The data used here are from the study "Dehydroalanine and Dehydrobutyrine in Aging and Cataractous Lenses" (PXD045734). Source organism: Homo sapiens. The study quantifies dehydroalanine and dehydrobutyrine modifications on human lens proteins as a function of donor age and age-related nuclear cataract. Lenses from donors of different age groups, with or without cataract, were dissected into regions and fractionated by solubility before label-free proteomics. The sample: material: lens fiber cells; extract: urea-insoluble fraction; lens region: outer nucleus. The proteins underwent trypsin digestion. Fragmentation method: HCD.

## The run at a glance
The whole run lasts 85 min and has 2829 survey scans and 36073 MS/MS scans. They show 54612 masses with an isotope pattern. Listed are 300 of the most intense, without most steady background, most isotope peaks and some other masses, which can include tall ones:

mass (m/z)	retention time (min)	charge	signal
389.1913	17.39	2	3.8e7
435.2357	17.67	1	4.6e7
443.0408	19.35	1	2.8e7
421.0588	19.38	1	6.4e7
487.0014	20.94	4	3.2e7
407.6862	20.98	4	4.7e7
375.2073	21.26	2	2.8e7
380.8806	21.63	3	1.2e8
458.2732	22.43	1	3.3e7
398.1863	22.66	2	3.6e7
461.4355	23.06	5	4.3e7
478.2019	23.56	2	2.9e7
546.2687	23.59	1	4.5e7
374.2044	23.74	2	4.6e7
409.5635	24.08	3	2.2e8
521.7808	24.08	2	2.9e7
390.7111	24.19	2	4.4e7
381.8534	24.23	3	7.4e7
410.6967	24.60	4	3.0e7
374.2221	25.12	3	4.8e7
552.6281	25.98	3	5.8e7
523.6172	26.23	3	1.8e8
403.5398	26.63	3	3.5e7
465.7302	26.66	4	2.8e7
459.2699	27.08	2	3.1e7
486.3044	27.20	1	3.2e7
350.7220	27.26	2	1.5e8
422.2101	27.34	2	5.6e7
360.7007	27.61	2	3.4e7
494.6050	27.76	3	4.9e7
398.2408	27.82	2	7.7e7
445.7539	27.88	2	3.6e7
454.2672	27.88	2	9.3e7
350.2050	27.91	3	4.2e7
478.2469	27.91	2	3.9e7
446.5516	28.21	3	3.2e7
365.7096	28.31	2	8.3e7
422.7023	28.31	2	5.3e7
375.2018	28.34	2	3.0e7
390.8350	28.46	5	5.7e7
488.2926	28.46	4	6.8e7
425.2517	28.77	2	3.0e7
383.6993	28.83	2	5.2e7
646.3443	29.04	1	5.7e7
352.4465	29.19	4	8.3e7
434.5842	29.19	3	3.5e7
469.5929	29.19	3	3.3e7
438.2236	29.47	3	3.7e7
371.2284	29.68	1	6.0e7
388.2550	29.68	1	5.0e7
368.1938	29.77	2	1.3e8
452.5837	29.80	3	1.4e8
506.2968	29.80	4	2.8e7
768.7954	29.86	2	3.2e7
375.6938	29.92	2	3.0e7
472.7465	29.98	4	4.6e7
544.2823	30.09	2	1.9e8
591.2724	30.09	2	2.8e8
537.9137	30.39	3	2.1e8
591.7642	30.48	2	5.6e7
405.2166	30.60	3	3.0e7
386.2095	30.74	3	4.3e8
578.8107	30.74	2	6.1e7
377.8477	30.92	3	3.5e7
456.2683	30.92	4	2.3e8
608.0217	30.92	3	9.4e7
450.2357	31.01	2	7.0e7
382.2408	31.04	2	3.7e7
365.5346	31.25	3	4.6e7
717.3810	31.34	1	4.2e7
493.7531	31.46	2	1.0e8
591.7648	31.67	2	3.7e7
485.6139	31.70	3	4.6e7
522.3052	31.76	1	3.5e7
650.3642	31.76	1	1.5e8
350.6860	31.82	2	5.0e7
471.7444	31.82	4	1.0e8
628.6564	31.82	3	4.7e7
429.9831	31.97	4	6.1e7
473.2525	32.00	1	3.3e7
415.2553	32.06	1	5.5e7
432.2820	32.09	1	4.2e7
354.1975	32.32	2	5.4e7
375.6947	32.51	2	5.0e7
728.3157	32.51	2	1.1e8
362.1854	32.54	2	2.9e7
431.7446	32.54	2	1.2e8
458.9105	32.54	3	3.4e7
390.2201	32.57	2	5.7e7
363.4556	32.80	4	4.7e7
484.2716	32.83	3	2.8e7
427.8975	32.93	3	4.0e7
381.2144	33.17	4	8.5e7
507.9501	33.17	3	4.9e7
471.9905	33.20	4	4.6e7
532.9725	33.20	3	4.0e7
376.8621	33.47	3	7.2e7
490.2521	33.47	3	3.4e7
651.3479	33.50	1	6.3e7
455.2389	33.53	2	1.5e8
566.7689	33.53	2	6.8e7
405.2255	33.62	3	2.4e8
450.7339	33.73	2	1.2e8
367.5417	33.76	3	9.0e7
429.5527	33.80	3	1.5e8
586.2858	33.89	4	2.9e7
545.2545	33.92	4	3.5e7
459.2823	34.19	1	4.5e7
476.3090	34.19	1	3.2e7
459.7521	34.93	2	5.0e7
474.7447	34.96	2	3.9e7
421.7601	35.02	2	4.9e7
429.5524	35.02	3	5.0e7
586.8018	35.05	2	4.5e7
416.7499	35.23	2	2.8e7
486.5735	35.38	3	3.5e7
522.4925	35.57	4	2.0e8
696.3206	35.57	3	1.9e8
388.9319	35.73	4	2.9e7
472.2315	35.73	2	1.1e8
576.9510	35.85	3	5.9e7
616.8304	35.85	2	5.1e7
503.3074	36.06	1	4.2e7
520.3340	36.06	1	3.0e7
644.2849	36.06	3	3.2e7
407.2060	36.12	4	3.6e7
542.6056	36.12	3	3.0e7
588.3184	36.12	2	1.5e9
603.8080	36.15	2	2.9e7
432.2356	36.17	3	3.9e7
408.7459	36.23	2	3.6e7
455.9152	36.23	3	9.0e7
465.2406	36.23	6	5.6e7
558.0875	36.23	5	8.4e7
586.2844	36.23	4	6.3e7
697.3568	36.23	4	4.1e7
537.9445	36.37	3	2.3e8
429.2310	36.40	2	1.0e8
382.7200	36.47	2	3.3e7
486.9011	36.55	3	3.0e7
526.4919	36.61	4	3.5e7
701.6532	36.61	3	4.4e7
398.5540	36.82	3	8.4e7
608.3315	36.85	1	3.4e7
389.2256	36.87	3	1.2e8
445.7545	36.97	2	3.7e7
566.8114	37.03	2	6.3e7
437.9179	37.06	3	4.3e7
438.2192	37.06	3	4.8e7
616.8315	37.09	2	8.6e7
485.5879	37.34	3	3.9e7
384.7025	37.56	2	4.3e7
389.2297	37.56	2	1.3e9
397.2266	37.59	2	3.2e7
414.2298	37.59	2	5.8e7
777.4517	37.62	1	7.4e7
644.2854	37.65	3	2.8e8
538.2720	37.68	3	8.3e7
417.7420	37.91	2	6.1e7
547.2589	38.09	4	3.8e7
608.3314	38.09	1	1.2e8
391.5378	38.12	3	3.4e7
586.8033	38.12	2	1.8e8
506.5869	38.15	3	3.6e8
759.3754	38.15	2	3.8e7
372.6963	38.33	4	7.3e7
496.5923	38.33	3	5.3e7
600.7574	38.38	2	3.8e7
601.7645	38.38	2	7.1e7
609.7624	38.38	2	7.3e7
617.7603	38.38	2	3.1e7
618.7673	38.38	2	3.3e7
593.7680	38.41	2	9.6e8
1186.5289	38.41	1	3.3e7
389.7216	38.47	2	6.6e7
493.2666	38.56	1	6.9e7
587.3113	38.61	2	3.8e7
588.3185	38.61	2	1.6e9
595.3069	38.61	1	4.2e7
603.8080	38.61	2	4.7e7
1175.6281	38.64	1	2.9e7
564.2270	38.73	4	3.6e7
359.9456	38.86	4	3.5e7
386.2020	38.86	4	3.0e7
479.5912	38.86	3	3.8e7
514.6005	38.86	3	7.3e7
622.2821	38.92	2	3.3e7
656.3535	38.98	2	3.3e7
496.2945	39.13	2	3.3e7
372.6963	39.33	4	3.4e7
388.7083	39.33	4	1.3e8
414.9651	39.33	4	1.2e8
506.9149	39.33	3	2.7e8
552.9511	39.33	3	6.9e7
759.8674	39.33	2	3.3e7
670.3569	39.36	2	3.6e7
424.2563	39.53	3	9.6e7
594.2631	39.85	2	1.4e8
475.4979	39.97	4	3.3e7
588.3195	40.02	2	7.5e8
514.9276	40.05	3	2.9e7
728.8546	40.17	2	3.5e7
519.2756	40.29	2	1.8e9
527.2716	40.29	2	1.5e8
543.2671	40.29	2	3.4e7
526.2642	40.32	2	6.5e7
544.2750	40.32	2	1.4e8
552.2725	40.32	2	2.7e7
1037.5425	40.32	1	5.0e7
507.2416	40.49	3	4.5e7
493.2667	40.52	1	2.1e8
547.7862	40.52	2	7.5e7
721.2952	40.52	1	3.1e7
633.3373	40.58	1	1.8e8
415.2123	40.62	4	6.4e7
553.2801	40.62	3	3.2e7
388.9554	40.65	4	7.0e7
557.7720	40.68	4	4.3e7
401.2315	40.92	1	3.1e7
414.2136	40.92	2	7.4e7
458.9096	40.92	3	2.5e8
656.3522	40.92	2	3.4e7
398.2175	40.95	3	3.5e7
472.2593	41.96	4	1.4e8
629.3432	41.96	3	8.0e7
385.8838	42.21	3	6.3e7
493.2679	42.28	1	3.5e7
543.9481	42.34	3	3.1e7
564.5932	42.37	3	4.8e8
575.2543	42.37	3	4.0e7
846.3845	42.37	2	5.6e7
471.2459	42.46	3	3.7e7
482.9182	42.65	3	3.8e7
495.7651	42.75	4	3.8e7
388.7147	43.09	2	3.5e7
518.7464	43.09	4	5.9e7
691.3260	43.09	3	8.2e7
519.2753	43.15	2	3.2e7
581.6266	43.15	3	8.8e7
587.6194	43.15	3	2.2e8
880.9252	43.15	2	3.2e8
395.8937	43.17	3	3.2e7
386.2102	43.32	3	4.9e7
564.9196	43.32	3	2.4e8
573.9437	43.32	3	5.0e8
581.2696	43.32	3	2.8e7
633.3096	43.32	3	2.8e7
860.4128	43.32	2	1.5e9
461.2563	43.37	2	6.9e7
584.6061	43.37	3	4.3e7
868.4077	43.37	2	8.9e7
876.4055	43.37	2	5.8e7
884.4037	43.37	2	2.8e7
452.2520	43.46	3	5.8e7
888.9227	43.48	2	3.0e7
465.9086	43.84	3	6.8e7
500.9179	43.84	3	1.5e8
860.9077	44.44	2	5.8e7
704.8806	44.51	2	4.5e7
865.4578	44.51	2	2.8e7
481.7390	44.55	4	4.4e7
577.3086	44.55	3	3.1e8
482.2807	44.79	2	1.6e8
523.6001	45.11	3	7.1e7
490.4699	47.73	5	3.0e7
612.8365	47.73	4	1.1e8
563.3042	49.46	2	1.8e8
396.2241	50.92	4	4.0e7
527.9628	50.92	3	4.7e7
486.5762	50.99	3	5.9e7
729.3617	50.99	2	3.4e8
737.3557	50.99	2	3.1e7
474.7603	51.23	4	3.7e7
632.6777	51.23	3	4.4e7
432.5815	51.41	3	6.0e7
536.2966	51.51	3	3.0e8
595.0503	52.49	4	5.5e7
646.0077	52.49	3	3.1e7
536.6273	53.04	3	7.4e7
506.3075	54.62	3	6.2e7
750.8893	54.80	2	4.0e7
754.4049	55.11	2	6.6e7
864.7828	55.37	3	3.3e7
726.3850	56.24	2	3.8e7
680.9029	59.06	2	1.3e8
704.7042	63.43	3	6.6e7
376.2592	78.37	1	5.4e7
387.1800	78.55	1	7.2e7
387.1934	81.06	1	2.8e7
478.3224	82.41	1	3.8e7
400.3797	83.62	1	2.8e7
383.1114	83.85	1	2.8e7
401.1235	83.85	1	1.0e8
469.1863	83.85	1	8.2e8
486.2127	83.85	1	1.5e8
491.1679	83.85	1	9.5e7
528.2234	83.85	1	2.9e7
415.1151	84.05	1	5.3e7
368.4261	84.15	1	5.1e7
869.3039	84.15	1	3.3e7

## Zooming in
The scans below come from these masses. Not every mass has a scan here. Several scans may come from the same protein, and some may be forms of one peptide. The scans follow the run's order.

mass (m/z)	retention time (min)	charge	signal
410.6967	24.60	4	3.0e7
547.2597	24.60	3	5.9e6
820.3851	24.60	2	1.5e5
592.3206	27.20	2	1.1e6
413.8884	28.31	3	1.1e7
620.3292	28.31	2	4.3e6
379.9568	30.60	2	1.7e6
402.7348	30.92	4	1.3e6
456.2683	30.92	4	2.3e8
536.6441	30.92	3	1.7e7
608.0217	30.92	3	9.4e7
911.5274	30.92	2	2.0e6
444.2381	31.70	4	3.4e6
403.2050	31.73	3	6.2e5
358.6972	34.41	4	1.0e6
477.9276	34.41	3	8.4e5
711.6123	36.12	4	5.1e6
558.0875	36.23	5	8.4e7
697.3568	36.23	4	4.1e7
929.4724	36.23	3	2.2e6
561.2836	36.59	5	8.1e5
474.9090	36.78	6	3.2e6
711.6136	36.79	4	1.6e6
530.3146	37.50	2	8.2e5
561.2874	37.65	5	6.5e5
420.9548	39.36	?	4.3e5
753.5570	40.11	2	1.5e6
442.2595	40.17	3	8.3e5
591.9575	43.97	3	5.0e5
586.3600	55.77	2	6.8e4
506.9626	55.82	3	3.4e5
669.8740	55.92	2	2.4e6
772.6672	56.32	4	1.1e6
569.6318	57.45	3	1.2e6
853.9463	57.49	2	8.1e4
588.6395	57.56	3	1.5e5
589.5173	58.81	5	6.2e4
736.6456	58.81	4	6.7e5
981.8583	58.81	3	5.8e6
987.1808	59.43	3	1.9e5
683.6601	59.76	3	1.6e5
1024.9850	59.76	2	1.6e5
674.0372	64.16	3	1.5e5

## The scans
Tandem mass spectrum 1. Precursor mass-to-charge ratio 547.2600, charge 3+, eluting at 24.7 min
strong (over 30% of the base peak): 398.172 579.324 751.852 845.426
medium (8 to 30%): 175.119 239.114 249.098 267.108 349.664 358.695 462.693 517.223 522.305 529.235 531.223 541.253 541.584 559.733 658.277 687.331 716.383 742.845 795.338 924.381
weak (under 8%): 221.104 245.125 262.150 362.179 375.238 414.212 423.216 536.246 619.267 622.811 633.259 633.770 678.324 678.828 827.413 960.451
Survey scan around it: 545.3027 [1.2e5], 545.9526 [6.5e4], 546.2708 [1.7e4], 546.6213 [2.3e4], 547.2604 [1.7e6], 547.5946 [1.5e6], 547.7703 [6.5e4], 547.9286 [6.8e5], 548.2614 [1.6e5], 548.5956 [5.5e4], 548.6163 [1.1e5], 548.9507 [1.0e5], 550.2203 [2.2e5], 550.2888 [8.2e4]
Top hit: HEERQDEHGFISR - 99%
From: Alpha-crystallin B chain (CRYAB, P02511)
Ions assigned:
- 175.119: y1
- 262.150: y2
- 375.238: y3
- 522.305: y4
- 579.324: y5
- 716.383: y6
- 358.695: y6 2+
- 845.426: y7
- 423.216: y7 2+
- 960.451: y8
- 622.811: y10 2+
- 687.331: y11 2+
- 751.852: y12 2+
- 267.108: b2
- 795.338: b6
- 398.172: b6 2+
- 924.381: b7
- 462.693: b7 2+
- 531.223: b8 2+
- 559.733: b9 2+
- 245.125: y2-NH3
- 827.413: y7-H2O
- 414.212: y7-H2O 2+
- 536.246: y9-NH3 2+
- 678.324: y11-H2O 2+
- 742.845: y12-H2O 2+
- 249.098: b2-H2O
- 239.114: a2
- 541.253: precursor-H2O 3+
- 541.584: precursor-NH3 3+
- 529.235: int ERQD
- 678.828: y11-H2O 2+ iso1

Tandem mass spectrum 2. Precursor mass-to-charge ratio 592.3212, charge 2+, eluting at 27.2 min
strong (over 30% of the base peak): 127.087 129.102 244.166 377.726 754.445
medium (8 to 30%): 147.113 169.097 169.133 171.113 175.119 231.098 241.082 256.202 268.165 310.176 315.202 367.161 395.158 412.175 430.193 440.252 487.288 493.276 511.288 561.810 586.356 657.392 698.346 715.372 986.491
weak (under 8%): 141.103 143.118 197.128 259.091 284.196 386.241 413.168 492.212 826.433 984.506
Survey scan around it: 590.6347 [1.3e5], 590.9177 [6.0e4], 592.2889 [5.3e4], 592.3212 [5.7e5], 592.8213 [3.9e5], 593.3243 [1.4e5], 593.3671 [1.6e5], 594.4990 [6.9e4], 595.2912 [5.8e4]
Top hit: EEK(+43.01)PAVTAAPK - 90%
From: Alpha-crystallin B chain (CRYAB, P02511)
Ions assigned:
- 147.113: y1
- 244.166: y2
- 315.202: y3
- 386.241: y4
- 487.288: y5
- 586.356: y6
- 657.392: y7
- 754.445: y8
- 377.726: y8 2+
- 259.091: b2
- 430.193: b3
- 129.102: y1-H2O
- 241.082: b2-H2O
- 413.168: b3-NH3
- 231.098: a2
- 141.103: int PA-CO
- 143.118: int AV-CO
- 169.097: int PA
- 171.113: int AV
- 268.165: int PAV
- 440.252: int PAVTA
- 511.288: int PAVTAA

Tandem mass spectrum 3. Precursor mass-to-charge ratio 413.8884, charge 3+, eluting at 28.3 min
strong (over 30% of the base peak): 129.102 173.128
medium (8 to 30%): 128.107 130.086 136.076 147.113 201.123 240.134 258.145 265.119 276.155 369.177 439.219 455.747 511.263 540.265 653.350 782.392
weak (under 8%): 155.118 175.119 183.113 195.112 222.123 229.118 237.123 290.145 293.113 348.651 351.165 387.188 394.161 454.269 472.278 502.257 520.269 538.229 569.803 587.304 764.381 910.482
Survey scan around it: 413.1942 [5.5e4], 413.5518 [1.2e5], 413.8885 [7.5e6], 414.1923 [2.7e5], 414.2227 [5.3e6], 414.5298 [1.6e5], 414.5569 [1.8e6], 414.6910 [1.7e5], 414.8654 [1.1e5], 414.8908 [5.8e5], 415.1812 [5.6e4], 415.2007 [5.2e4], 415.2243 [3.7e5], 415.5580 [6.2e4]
Top hit: TVEKELTYEK - 99%
From: Serpin B6 (SERPINB6, P35237)
Ions assigned:
- 147.113: y1
- 276.155: y2
- 439.219: y3
- 540.265: y4
- 653.350: y5
- 782.392: y6
- 910.482: y7
- 455.747: y7 2+
- 520.269: y8 2+
- 569.803: y9 2+
- 201.123: b2
- 587.304: b5
- 129.102: y1-H2O
- 130.086: y1-NH3
- 258.145: y2-H2O
- 764.381: y6-H2O
- 511.263: y8-H2O 2+
- 183.113: b2-H2O
- 173.128: a2
- 229.118: int VE
- 237.123: int TY-CO
- 265.119: int TY
- 293.113: int YE
- 369.177: int EKE-H2O
- 387.188: int EKE
- 394.161: int TYE
- 472.278: int KELT
- 136.076: immonium Y

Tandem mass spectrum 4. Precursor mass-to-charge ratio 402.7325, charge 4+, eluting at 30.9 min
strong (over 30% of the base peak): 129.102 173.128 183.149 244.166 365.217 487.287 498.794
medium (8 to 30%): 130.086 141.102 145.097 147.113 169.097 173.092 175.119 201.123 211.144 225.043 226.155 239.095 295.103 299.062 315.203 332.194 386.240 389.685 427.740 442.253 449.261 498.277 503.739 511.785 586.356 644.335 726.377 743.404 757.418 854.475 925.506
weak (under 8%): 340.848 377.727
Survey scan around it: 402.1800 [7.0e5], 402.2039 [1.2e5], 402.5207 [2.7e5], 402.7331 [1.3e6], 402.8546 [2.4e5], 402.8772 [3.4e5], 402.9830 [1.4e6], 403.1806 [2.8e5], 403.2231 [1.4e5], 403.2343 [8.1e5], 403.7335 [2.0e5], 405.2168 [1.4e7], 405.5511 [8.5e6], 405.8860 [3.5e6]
Relative to scan 2, this peptide measures about 424.27 Da heavier. Shared peaks include scan 2's y1, y2, y3, y4, y5, y6 and y8 2+. Shifted by that mass: scan 2's b3 to 854.475 (b7 here).
Top hit: PITREEKPAVTAAPK - 99%
From: Alpha-crystallin B chain (CRYAB, P02511)
Ions assigned:
- 147.113: y1
- 244.166: y2
- 315.203: y3
- 386.240: y4
- 487.287: y5
- 586.356: y6
- 377.727: y8 2+
- 211.144: b2
- 726.377: b6
- 854.475: b7
- 427.740: b7 2+
- 511.785: b9 2+
- 129.102: y1-H2O
- 130.086: y1-NH3
- 226.155: y2-H2O
- 183.149: a2
- 141.102: int PA-CO
- 145.097: int TA-CO
- 169.097: int PA
- 173.092: int TA
- 173.128: int VT-CO
- 201.123: int VT

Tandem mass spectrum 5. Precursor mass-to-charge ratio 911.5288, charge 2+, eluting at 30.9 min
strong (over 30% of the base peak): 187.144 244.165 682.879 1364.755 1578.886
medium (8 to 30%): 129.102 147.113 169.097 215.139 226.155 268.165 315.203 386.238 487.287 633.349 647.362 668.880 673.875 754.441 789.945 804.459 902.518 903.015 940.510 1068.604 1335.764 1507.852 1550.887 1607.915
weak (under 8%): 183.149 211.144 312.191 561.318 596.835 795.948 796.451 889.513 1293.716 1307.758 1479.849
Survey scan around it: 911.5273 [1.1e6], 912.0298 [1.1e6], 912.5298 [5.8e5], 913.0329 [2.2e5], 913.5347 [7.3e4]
Compared with scan 4, this peptide measures about 214.14 Da heavier. The two peak together, so the shorter may have broken off the longer in the ion source. Shared peaks include scan 4's y1, y2, y3, y4 and y5. Shifted by that mass: scan 4's b6 to 940.510 (b8 here), b7 to 1068.604 (b9 here).
Top hit: TIPITREEKPAVTAAPK - 99%
From: Alpha-crystallin B chain (CRYAB, P02511)
Ions assigned:
- 147.113: y1
- 244.165: y2
- 315.203: y3
- 386.238: y4
- 487.287: y5
- 754.441: y8
- 1607.915: y15
- 804.459: y15 2+
- 215.139: b2
- 312.191: b3
- 940.510: b8
- 1068.604: b9
- 1335.764: b12
- 1507.852: b14
- 1578.886: b15
- 789.945: b15 2+
- 129.102: y1-H2O
- 226.155: y2-H2O
- 795.948: y15-NH3 2+
- 187.144: a2
- 1479.849: a14
- 1550.887: a15
- 902.518: precursor-H2O 2+
- 903.015: precursor-NH3 2+
- 169.097: int PA
- 183.149: int IP-CO
- 211.144: int IP
- 268.165: int PAV
- 796.451: y15-NH3 2+ iso1

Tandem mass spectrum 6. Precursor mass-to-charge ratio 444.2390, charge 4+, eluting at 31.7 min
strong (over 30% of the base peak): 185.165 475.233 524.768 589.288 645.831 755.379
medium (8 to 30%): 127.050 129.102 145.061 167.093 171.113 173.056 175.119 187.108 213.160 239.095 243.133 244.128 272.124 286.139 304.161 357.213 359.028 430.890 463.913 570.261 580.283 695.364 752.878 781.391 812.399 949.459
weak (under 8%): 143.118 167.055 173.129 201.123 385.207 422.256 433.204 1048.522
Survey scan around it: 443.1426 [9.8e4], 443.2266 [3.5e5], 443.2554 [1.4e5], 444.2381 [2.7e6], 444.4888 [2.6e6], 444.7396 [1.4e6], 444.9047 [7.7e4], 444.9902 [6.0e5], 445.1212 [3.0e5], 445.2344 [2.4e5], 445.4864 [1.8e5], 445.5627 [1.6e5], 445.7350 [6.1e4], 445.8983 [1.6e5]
Top hit: VLGDVIEVHGK(+57.02)HEER - 70%; else VLGDVIEVH(+57.02)GKHEER - 20%
The site of the modification is ambiguous.
From: Alpha-crystallin B chain (CRYAB, P02511)
Ions assigned under the best match:
- 175.119: y1
- 304.161: y2
- 433.204: y3
- 570.261: y4
- 755.379: y5
- 812.399: y6
- 949.459: y7
- 475.233: y7 2+
- 1048.522: y8
- 524.768: y8 2+
- 589.288: y9 2+
- 645.831: y10 2+
- 430.890: y10 3+
- 695.364: y11 2+
- 463.913: y11 3+
- 752.878: y12 2+
- 781.391: y13 2+
- 213.160: b2
- 385.207: b4
- 580.283: y9-H2O 2+
- 185.165: a2
- 357.213: a4
- 143.118: int LG-CO
- 145.061: int GD-CO
- 171.113: int LG
- 173.056: int GD
- 243.133: int IE
- 272.124: int GDV
- 286.139: int LGD

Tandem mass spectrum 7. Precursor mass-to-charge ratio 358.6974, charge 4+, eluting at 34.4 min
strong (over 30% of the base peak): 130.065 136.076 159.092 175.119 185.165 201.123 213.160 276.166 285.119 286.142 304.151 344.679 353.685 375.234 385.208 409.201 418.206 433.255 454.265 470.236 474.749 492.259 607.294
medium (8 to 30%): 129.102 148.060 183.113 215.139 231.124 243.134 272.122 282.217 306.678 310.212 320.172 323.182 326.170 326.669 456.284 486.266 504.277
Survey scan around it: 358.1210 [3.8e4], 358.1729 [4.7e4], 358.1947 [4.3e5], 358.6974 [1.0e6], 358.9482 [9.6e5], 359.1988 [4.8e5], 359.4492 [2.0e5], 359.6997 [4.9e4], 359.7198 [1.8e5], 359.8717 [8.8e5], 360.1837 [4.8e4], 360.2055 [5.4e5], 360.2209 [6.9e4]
Top hit: VLGDVIEVHGKHE - 99%
From: Alpha-crystallin B chain (CRYAB, P02511)
Ions assigned:
- 148.060: y1
- 285.119: y2
- 470.236: y4
- 607.294: y5
- 304.151: y5 2+
- 353.685: y6 2+
- 418.206: y7 2+
- 474.749: y8 2+
- 213.160: b2
- 385.208: b4
- 344.679: y6-H2O 2+
- 409.201: y7-H2O 2+
- 185.165: a2
- 215.139: int IE-CO
- 243.134: int IE
- 272.122: int GDV
- 286.142: int LGD
- 323.182: int HGK

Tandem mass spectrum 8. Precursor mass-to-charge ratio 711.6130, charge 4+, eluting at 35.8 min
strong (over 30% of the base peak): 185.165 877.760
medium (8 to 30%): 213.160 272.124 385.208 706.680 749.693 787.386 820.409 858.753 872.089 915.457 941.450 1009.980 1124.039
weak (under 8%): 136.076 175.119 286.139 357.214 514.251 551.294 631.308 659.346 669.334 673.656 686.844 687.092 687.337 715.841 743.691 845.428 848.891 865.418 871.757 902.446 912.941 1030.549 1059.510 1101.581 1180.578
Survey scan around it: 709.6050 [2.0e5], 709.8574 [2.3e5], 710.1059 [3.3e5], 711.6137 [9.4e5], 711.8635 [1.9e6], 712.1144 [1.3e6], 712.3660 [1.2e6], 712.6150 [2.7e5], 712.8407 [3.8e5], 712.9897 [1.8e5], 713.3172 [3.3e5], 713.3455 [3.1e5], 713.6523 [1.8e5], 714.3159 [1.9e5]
Top hit: VLGDVIEVHGKHEERQDEH(+57.02)GFISR - 30%; else VLGDVIEVHGKH(+57.02)EERQDEHGFISR - 10%; else VLGDVIEVHGKHEERQDE(+57.02)HGFISR - 10%; else VLGDVIEVHGKHEE(+57.02)RQDEHGFISR - 5%; else anything else - 45%
The site of the modification is ambiguous.
From: Alpha-crystallin B chain (CRYAB, P02511), if the peptide is right
Ions assigned under the best match:
- 175.119: y1
- 902.446: y7
- 715.841: y11 2+
- 848.891: y13 2+
- 912.941: y14 2+
- 941.450: y15 2+
- 1009.980: y16 2+
- 673.656: y16 3+
- 1059.510: y17 2+
- 706.680: y17 3+
- 1124.039: y18 2+
- 749.693: y18 3+
- 1180.578: y19 2+
- 787.386: y19 3+
- 820.409: y20 3+
- 858.753: y21 3+
- 877.760: y22 3+
- 915.457: y23 3+
- 686.844: y23 4+
- 213.160: b2
- 385.208: b4
- 185.165: a2
- 357.214: a4
- 272.124: int GDV
- 286.139: int LGD
- 687.092: y23 4+ iso1
- 687.337: y23 4+ iso2

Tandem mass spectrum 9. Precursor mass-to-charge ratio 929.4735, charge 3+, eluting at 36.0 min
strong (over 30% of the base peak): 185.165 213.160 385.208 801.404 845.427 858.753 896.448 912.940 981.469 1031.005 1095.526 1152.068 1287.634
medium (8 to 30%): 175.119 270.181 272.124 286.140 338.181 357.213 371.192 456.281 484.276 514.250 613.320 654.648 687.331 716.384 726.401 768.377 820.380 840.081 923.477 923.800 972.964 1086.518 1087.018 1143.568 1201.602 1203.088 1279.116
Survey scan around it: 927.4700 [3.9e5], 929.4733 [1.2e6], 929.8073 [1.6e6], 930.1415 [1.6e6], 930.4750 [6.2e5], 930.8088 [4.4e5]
Against scan 1, the neutral mass is about 1146.64 Da heavier. Shared peaks include scan 1's y1, y6, y7 and y11 2+.
Top hit: VLGDVIEVHGKHEERQDEHGFISR - 99%
From: Alpha-crystallin B chain (CRYAB, P02511)
Ions assigned:
- 175.119: y1
- 716.384: y6
- 845.427: y7
- 687.331: y11 2+
- 820.380: y13 2+
- 912.940: y15 2+
- 981.469: y16 2+
- 1031.005: y17 2+
- 1095.526: y18 2+
- 1152.068: y19 2+
- 1201.602: y20 2+
- 1287.634: y22 2+
- 858.753: y22 3+
- 896.448: y23 3+
- 213.160: b2
- 270.181: b3
- 385.208: b4
- 484.276: b5
- 726.401: b7
- 972.964: y16-NH3 2+
- 1086.518: y18-H2O 2+
- 1087.018: y18-NH3 2+
- 1279.116: y22-NH3 2+
- 185.165: a2
- 357.213: a4
- 456.281: a5
- 923.800: precursor-NH3 3+
- 272.124: int GDV
- 286.140: int LGD

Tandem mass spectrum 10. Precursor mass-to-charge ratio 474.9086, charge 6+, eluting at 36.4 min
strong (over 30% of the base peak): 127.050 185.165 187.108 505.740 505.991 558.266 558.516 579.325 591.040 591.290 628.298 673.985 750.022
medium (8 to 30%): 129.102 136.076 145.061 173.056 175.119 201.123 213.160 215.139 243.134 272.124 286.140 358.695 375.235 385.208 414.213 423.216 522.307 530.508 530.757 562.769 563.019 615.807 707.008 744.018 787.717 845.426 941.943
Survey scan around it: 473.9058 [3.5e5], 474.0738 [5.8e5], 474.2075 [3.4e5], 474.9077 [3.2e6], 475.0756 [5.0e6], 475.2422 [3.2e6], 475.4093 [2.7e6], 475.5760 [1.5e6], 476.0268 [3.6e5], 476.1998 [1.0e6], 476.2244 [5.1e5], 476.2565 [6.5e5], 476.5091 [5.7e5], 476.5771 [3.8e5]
Compared with scan 9, the neutral mass is about 58.01 Da heavier. Shared peaks include that scan's b2, b4, y1 and y7. Moved by the same mass, divided by the ion's charge: that scan's y15 2+ to 941.943.
Top hit: VLGDVIEVHGK(+58.01)HEERQDEHGFISR - 65%; else anything else - 35%
From: Alpha-crystallin B chain (CRYAB, P02511), if the peptide is right
Ions assigned:
- 175.119: y1
- 375.235: y3
- 522.307: y4
- 579.325: y5
- 358.695: y6 2+
- 845.426: y7
- 423.216: y7 2+
- 941.943: y15 2+
- 628.298: y15 3+
- 673.985: y16 3+
- 707.008: y17 3+
- 750.022: y18 3+
- 787.717: y19 3+
- 213.160: b2
- 385.208: b4
- 414.213: y7-H2O 2+
- 185.165: a2
- 145.061: int GD-CO
- 173.056: int GD
- 201.123: int IS
- 215.139: int IE-CO
- 243.134: int IE
- 272.124: int GDV
- 286.140: int LGD

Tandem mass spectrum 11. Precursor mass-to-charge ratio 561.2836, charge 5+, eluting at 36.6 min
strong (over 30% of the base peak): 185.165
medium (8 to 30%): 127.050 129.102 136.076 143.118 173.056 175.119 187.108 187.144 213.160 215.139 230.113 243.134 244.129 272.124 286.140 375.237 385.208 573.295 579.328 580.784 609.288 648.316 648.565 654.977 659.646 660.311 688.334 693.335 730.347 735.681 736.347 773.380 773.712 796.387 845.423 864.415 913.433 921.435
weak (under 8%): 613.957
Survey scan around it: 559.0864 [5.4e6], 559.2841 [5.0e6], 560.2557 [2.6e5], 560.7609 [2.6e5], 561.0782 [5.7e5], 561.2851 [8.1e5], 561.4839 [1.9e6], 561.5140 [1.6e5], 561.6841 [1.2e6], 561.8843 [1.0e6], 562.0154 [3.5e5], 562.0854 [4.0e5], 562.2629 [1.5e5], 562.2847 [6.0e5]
Top hit: VLGDVIEVH(+15.99)GKHEERQDEHGFISR - 15%; else VLGDVIEVHGKH(+15.99)EERQDEHGFISR - 15%; else anything else - 70%
The site of the modification is ambiguous.
From: Alpha-crystallin B chain (CRYAB, P02511), if the peptide is right
Ions assigned under the best match:
- 175.119: y1
- 375.237: y3
- 579.328: y5
- 845.423: y7
- 773.712: y19 3+
- 213.160: b2
- 385.208: b4
- 185.165: a2
- 272.124: int GDV
- 286.140: int LGD

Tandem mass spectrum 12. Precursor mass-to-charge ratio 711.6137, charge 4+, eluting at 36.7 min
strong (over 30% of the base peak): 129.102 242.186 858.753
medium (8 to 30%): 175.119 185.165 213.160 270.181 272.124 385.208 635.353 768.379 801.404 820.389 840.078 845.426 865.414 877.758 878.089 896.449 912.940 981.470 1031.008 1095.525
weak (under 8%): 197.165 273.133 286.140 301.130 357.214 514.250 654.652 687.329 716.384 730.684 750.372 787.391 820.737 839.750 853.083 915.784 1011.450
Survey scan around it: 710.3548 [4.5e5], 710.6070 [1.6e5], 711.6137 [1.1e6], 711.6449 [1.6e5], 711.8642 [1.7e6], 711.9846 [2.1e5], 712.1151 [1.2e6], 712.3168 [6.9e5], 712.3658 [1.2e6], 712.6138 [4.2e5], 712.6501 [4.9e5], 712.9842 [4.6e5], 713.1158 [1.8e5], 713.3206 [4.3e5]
Top hit: VLGDVIE(+57.02)VHGKHEERQDEHGFISR - 35%; else VLGD(+57.02)VIEVHGKHEERQDEHGFISR - 25%; else anything else - 40%
The site of the modification is ambiguous.
From: Alpha-crystallin B chain (CRYAB, P02511), if the peptide is right
Ions assigned under the best match:
- 175.119: y1
- 716.384: y6
- 845.426: y7
- 687.329: y11 2+
- 820.389: y13 2+
- 912.940: y15 2+
- 981.470: y16 2+
- 654.652: y16 3+
- 1031.008: y17 2+
- 787.391: y19 3+
- 858.753: y21 3+
- 877.758: y22 3+
- 213.160: b2
- 270.181: b3
- 385.208: b4
- 185.165: a2
- 242.186: a3
- 357.214: a4
- 272.124: int GDV
- 286.140: int E(+57.02)V
- 514.250: int DVIE(+57.02)
- 878.089: y22 3+ iso1

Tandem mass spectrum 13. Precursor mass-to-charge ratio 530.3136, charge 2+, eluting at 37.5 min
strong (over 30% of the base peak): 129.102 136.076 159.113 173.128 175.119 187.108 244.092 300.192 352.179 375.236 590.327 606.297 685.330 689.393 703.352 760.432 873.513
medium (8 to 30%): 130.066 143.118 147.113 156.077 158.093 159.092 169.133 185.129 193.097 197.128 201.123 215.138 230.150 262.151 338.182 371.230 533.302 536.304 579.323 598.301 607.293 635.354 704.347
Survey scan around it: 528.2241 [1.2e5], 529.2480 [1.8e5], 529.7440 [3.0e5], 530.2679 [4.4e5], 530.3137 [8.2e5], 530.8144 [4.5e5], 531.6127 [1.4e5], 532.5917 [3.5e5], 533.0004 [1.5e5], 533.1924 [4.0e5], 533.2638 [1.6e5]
Top hit: SVLAVGTVTGR - 99%
From: Echinoderm microtubule-associated protein-like 2 (EML2, O95834)
Ions assigned:
- 175.119: y1
- 533.302: y5
- 590.327: y6
- 689.393: y7
- 760.432: y8
- 873.513: y9
- 187.108: b2
- 300.192: b3
- 371.230: b4
- 158.093: y1-NH3
- 159.113: a2

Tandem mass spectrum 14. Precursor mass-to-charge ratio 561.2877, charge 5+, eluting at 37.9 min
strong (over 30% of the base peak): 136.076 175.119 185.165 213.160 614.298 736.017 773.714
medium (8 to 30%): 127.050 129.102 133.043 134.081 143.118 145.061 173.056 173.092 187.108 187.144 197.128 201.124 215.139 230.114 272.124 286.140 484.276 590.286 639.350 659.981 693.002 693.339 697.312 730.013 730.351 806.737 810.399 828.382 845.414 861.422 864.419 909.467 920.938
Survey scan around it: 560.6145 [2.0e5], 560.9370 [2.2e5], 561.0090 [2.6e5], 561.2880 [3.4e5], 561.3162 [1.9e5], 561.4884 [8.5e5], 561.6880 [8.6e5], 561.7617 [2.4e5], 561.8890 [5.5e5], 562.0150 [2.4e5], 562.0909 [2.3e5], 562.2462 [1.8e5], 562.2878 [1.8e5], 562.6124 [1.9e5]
Top hit: VLGDVIEVHGKHEERQDEH(+15.99)GFISR - 30%; else VLGDVIEVHGKH(+15.99)EERQDEHGFISR - 5%; else anything else - 65%
The site of the modification is ambiguous.
From: Alpha-crystallin B chain (CRYAB, P02511), if the peptide is right
Ions assigned under the best match:
- 175.119: y1
- 861.422: y7
- 828.382: y13 2+
- 920.938: y15 2+
- 614.298: y15 3+
- 659.981: y16 3+
- 693.002: y17 3+
- 736.017: y18 3+
- 773.714: y19 3+
- 806.737: y20 3+
- 213.160: b2
- 484.276: b5
- 185.165: a2
- 145.061: int GD-CO
- 173.056: int GD
- 201.124: int IS
- 272.124: int GDV
- 286.140: int LGD
- 693.339: y17 3+ iso1

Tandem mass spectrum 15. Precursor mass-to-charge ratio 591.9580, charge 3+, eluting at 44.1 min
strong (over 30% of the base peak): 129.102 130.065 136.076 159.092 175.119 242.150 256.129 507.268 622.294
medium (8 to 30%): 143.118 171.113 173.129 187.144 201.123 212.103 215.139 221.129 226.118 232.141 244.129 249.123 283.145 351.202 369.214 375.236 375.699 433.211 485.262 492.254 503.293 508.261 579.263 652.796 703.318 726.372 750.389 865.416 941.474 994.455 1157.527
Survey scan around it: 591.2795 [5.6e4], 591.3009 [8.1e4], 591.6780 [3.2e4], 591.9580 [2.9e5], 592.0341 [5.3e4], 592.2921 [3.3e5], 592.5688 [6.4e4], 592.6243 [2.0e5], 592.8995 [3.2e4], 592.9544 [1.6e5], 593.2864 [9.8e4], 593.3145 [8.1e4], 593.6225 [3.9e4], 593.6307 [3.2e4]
Top hit: none found

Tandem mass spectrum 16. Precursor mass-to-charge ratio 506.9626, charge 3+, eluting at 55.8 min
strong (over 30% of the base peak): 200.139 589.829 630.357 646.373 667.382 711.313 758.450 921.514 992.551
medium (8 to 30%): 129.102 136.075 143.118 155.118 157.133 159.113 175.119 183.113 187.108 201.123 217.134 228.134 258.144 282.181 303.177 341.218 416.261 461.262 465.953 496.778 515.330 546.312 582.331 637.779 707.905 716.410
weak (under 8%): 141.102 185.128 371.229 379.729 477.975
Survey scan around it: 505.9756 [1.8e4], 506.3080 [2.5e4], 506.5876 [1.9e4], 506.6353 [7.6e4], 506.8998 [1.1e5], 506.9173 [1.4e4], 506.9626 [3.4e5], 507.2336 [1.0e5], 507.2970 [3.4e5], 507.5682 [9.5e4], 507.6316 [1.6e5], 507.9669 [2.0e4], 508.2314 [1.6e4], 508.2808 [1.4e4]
Top hit: NLLSVAYKN(+0.98)VIGAR - 99%
From: 14-3-3 protein epsilon (YWHAE, P62258)
Ions assigned:
- 175.119: y1
- 303.177: y3
- 416.261: y4
- 515.330: y5
- 630.357: y6
- 758.450: y7
- 379.729: y7 2+
- 921.514: y8
- 461.262: y8 2+
- 992.551: y9
- 496.778: y9 2+
- 546.312: y10 2+
- 589.829: y11 2+
- 646.373: y12 2+
- 228.134: b2
- 341.218: b3
- 200.139: a2
- 159.113: int SV-CO
- 183.113: int LS-H2O
- 187.108: int SV
- 201.123: int LS
- 258.144: int SVA
- 371.229: int LSVA
- 136.075: immonium Y

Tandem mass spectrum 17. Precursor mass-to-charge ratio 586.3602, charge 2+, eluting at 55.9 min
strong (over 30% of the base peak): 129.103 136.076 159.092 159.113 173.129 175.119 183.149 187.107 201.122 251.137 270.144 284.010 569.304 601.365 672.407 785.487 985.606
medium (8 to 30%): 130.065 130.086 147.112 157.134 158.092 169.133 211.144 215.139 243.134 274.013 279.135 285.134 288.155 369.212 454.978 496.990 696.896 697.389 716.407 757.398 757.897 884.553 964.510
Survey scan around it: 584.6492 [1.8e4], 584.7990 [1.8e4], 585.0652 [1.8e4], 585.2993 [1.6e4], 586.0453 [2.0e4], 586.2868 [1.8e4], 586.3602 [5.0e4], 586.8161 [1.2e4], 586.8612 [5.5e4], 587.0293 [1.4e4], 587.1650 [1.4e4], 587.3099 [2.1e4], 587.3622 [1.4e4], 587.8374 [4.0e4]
Top hit: SVTVLAAELLR - 99%
From: T-complex protein 1 subunit beta (CCT2, P78371)
Ions assigned:
- 175.119: y1
- 601.365: y5
- 672.407: y6
- 785.487: y7
- 884.553: y8
- 985.606: y9
- 187.107: b2
- 288.155: b3
- 158.092: y1-NH3
- 270.144: b3-H2O
- 369.212: b4-H2O
- 159.113: a2
- 173.129: int VT-CO
- 201.122: int VT
- 215.139: int EL-CO
- 243.134: int EL

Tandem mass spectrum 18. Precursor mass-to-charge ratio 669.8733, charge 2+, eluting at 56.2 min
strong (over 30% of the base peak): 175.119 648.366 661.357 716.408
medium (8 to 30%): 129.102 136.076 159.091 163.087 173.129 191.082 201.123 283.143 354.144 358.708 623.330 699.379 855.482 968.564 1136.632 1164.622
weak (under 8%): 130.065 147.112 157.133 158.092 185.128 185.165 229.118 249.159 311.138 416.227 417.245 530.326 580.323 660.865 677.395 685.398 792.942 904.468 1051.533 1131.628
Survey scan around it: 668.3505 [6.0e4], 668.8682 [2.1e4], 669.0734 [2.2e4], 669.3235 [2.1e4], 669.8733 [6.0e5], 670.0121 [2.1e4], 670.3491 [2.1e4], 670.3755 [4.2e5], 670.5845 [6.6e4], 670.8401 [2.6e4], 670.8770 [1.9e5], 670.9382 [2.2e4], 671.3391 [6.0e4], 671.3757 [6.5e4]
Top hit: unassigned

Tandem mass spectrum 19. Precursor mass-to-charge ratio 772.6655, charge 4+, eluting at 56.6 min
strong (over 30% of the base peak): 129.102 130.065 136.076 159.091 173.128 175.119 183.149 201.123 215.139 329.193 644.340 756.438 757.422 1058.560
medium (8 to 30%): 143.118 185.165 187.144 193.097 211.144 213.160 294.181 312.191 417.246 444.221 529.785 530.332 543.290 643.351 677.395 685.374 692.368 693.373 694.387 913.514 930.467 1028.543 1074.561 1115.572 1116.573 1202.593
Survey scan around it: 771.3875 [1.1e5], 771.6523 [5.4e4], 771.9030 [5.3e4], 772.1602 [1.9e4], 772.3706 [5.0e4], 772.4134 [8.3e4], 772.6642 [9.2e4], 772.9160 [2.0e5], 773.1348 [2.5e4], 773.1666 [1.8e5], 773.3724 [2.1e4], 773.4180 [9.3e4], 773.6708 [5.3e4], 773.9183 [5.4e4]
Top hit: KYRIPADVDP(+15.99)LTITSSLSSDGVLTVNGPR - 30%; else anything else - 70%
From: Alpha-crystallin B chain (CRYAB, P02511), if the peptide is right
Ions assigned:
- 175.119: y1
- 329.193: y3
- 643.351: y6
- 756.438: y7
- 1058.560: b9
- 529.785: b9 2+
- 693.373: b12 2+
- 692.368: y14-H2O 2+
- 136.076: immonium Y

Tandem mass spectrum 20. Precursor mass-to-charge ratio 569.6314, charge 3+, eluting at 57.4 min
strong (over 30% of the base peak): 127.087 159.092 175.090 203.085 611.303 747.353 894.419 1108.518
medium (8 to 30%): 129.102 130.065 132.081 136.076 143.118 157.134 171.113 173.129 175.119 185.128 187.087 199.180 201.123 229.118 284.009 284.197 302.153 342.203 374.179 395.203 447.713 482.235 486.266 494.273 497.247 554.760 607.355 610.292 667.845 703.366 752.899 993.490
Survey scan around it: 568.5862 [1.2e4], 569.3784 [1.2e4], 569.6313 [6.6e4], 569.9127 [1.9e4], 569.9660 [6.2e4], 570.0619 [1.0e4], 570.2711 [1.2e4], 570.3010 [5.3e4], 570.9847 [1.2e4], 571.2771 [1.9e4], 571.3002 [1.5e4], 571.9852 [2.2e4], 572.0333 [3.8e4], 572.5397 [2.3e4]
Top hit: AMVALIDVFHQYSGR - 98%
From: Protein S100-B (S100B, P04271)
Ions assigned:
- 175.119: y1
- 482.235: y4
- 610.292: y5
- 747.353: y6
- 374.179: y6 2+
- 894.419: y7
- 447.713: y7 2+
- 993.490: y8
- 497.247: y8 2+
- 1108.518: y9
- 554.760: y9 2+
- 611.303: y10 2+
- 667.845: y11 2+
- 703.366: y12 2+
- 752.899: y13 2+
- 203.085: b2
- 302.153: b3
- 175.090: a2
- 143.118: int VA-CO
- 157.134: int AL-CO
- 171.113: int VA
- 185.128: int AL
- 201.123: int ID-CO
- 229.118: int ID
- 284.197: int VAL
- 342.203: int LID
- 136.076: immonium Y

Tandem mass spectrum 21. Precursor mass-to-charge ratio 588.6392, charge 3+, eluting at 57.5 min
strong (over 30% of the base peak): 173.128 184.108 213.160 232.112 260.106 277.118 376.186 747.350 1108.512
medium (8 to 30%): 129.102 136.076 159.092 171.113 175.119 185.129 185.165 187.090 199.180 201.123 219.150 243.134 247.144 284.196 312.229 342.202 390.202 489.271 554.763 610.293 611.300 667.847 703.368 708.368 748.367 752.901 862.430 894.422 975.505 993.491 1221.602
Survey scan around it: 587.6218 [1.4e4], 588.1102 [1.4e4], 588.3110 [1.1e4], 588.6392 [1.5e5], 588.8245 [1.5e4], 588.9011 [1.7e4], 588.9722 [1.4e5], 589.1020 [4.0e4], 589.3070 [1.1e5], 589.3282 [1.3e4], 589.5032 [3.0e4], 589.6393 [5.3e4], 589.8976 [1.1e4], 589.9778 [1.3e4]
Top hit: (+57.02)-AMVALIDVFHQYSGR - 40%; else AM(+57.02)VALIDVFHQYSGR - 25%; else anything else - 35%
The site of the modification is ambiguous.
From: Protein S100-B (S100B, P04271), if the peptide is right
Ions assigned under the best match:
- 175.119: y1
- 610.293: y5
- 747.350: y6
- 894.422: y7
- 993.491: y8
- 1108.512: y9
- 554.763: y9 2+
- 1221.602: y10
- 611.300: y10 2+
- 667.847: y11 2+
- 703.368: y12 2+
- 752.901: y13 2+
- 260.106: b2
- 232.112: a2
- 284.196: int VAL
- 342.202: int LID
- 136.076: immonium Y

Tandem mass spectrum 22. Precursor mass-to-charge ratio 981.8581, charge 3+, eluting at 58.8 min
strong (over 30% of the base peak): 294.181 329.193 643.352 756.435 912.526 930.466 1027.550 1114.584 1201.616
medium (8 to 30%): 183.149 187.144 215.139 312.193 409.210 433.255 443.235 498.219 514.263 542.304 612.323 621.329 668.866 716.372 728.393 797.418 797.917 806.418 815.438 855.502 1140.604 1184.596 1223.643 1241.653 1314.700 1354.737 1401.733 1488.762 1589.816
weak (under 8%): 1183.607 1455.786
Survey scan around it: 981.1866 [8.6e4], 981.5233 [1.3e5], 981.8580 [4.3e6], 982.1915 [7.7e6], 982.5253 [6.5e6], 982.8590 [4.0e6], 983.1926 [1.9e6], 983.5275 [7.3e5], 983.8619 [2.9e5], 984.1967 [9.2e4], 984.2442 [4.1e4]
Top hit: YRIPADVDPLTITSSLSSDGVLTVNGPR - 99%
From: Alpha-crystallin B chain (CRYAB, P02511)
Ions assigned:
- 329.193: y3
- 443.235: y4
- 542.304: y5
- 643.352: y6
- 756.435: y7
- 855.502: y8
- 912.526: y9
- 1027.550: y10
- 1114.584: y11
- 1201.616: y12
- 1314.700: y13
- 1401.733: y14
- 1488.762: y15
- 1589.816: y16
- 433.255: b3
- 716.372: b6
- 815.438: b7
- 930.466: b8
- 514.263: b9 2+
- 1140.604: b10
- 1241.653: b11
- 621.329: b11 2+
- 1354.737: b12
- 1455.786: b13
- 728.393: b13 2+
- 1183.607: y12-H2O
- 1184.596: y12-NH3
- 1223.643: b11-H2O
- 612.323: b11-H2O 2+
- 668.866: b12-H2O 2+
- 806.418: b15-H2O 2+
- 187.144: int LT-CO
- 215.139: int LT
- 294.181: int PLT-H2O
- 312.193: int PLT
- 498.219: int PADVD

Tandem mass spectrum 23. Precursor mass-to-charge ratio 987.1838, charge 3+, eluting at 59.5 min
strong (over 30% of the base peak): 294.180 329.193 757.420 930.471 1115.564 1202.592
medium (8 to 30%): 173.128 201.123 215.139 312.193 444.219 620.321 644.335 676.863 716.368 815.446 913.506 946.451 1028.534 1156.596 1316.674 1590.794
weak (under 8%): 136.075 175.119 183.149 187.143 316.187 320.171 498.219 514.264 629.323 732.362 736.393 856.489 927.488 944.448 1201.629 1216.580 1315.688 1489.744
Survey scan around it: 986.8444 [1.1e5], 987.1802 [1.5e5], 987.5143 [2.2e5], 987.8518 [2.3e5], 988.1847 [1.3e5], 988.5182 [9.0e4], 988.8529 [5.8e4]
Top hit: YRIPADVDP(+15.99)LTITSSLSSDGVLTVNGPR - 35%; else anything else - 65%
From: Alpha-crystallin B chain (CRYAB, P02511), if the peptide is right
Ions assigned:
- 175.119: y1
- 329.193: y3
- 1201.629: y12
- 320.171: b2
- 716.368: b6
- 815.446: b7
- 930.471: b8
- 1156.596: b10
- 629.323: b11 2+
- 736.393: b13 2+
- 620.321: b11-H2O 2+
- 676.863: b12-H2O 2+
- 316.187: int TIT
- 498.219: int PADVD
- 136.075: immonium Y

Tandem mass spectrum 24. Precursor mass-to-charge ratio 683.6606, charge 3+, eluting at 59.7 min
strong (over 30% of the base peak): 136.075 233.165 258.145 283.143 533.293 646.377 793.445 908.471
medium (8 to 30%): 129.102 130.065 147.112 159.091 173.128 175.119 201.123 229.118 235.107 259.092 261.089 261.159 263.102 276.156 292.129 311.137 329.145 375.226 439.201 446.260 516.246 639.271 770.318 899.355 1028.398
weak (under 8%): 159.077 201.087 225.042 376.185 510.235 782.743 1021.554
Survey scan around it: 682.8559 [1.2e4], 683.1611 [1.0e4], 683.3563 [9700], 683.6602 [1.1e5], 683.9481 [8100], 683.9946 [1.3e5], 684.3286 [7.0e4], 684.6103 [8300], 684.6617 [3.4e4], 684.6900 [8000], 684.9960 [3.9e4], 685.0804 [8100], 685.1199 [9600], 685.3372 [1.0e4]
Top hit: FYQAEMEELDFISAVEK - 99%
From: Serpin B6 (SERPINB6, P35237)
Ions assigned:
- 147.112: y1
- 276.156: y2
- 375.226: y3
- 446.260: y4
- 533.293: y5
- 646.377: y6
- 793.445: y7
- 908.471: y8
- 1021.554: y9
- 311.137: b2
- 439.201: b3
- 510.235: b4
- 639.271: b5
- 770.318: b6
- 899.355: b7
- 1028.398: b8
- 129.102: y1-H2O
- 258.145: y2-H2O
- 283.143: a2
- 159.077: int SA
- 173.128: int IS-CO
- 201.087: int AE
- 201.123: int IS
- 229.118: int LD
- 233.165: int FI-CO
- 235.107: int DF-CO
- 259.092: int EE
- 261.089: int EM
- 261.159: int FI
- 263.102: int DF
- 292.129: int YQ
- 329.145: int QAE
- 376.185: int LDF
- 136.075: immonium Y

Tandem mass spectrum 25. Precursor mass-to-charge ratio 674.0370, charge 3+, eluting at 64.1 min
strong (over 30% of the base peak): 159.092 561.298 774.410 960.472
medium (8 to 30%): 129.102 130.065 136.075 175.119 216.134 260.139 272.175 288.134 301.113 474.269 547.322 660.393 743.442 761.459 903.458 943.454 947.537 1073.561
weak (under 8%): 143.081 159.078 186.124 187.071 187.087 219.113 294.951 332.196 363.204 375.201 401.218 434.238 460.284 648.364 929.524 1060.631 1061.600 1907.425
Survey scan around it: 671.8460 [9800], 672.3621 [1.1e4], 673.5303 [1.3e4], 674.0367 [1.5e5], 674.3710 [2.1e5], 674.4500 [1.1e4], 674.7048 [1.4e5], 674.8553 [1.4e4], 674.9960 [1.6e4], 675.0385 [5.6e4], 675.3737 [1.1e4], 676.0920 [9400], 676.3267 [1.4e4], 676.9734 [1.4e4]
Top hit: SKFALITWIGENVSGLQ(+0.98)R - 95%
From: Coactosin-like protein (COTL1, Q14019)
Ions assigned:
- 175.119: y1
- 474.269: y4
- 561.298: y5
- 774.410: y7
- 903.458: y8
- 960.472: y9
- 1073.561: y10
- 216.134: b2
- 363.204: b3
- 434.238: b4
- 547.322: b5
- 761.459: b7
- 947.537: b8
- 1060.631: b9
- 943.454: y9-NH3
- 743.442: b7-H2O
- 929.524: b8-H2O
- 159.078: int GE-CO
- 187.071: int GE
- 219.113: int FA
- 260.139: int TW-CO
- 288.134: int TW
- 301.113: int GEN
- 332.196: int FAL
- 401.218: int ITW
- 159.092: immonium W

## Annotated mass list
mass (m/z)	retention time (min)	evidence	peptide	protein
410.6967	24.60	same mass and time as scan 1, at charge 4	HEERQDEHGFISR	CRYAB
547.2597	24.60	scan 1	HEERQDEHGFISR	CRYAB
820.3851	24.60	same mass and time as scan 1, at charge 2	HEERQDEHGFISR	CRYAB
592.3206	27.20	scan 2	EEK(+43.01)PAVTAAPK	CRYAB
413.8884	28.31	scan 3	TVEKELTYEK	SERPINB6
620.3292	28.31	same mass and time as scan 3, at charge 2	TVEKELTYEK	SERPINB6
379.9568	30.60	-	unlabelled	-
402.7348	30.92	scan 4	PITREEKPAVTAAPK	CRYAB
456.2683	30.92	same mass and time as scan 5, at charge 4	TIPITREEKPAVTAAPK	CRYAB
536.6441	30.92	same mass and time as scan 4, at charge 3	PITREEKPAVTAAPK	CRYAB
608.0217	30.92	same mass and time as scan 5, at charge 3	TIPITREEKPAVTAAPK	CRYAB
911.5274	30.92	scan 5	TIPITREEKPAVTAAPK	CRYAB
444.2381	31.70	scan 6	VLGDVIEVHGK(+57.02)HEER (site uncertain)	CRYAB
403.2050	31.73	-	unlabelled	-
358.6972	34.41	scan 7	VLGDVIEVHGKHE	CRYAB
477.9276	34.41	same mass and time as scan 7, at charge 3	VLGDVIEVHGKHE	CRYAB
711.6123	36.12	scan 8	VLGDVIEVHGKHEERQDEH(+57.02)GFISR (only a guess)	CRYAB, if the peptide is right
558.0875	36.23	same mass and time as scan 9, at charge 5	VLGDVIEVHGKHEERQDEHGFISR	CRYAB
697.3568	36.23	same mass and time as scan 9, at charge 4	VLGDVIEVHGKHEERQDEHGFISR	CRYAB
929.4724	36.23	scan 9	VLGDVIEVHGKHEERQDEHGFISR	CRYAB
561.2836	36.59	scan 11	VLGDVIEVH(+15.99)GKHEERQDEHGFISR (only a guess)	CRYAB, if the peptide is right
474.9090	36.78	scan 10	VLGDVIEVHGK(+58.01)HEERQDEHGFISR (uncertain)	CRYAB, if the peptide is right
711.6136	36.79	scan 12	VLGDVIE(+57.02)VHGKHEERQDEHGFISR (only a guess)	CRYAB, if the peptide is right
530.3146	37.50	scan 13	SVLAVGTVTGR	EML2
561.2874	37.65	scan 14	VLGDVIEVHGKHEERQDEH(+15.99)GFISR (only a guess)	CRYAB, if the peptide is right
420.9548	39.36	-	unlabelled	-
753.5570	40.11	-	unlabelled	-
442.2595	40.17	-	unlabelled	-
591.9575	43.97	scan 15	unlabelled	-
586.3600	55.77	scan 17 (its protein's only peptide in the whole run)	SVTVLAAELLR	CCT2 (rests on one peptide)
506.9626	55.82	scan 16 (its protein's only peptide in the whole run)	NLLSVAYKN(+0.98)VIGAR	YWHAE (rests on one peptide)
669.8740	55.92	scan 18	unlabelled	-
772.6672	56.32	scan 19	KYRIPADVDP(+15.99)LTITSSLSSDGVLTVNGPR (only a guess)	CRYAB, if the peptide is right
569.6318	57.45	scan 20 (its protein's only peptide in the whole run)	AMVALIDVFHQYSGR	S100B (rests on one peptide)
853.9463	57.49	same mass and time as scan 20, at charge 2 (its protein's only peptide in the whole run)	AMVALIDVFHQYSGR	S100B (rests on one peptide)
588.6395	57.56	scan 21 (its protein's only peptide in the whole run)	(+57.02)-AMVALIDVFHQYSGR (only a guess)	S100B, if the peptide is right (rests on one peptide)
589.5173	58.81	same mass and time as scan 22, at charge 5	YRIPADVDPLTITSSLSSDGVLTVNGPR	CRYAB
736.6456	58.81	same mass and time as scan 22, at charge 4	YRIPADVDPLTITSSLSSDGVLTVNGPR	CRYAB
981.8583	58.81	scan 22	YRIPADVDPLTITSSLSSDGVLTVNGPR	CRYAB
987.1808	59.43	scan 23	YRIPADVDP(+15.99)LTITSSLSSDGVLTVNGPR (only a guess)	CRYAB, if the peptide is right
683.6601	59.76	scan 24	FYQAEMEELDFISAVEK	SERPINB6
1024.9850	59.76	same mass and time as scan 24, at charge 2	FYQAEMEELDFISAVEK	SERPINB6
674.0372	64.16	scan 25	SKFALITWIGENVSGLQ(+0.98)R	COTL1

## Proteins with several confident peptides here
- Scans 1, 2, 4, 5, 6, 7, 9 and 22: 8 peptides of Alpha-crystallin B chain (CRYAB, P02511). These scans cover residues 93-116, 122-149 and 158-174 of its 175 residues. Scans 8, 10, 11, 12, 14, 19 and 23 may belong here too.
- Scans 3 and 24: 2 peptides of Serpin B6 (SERPINB6, P35237). These scans cover residues 113-129 and 243-252 of its 376 residues.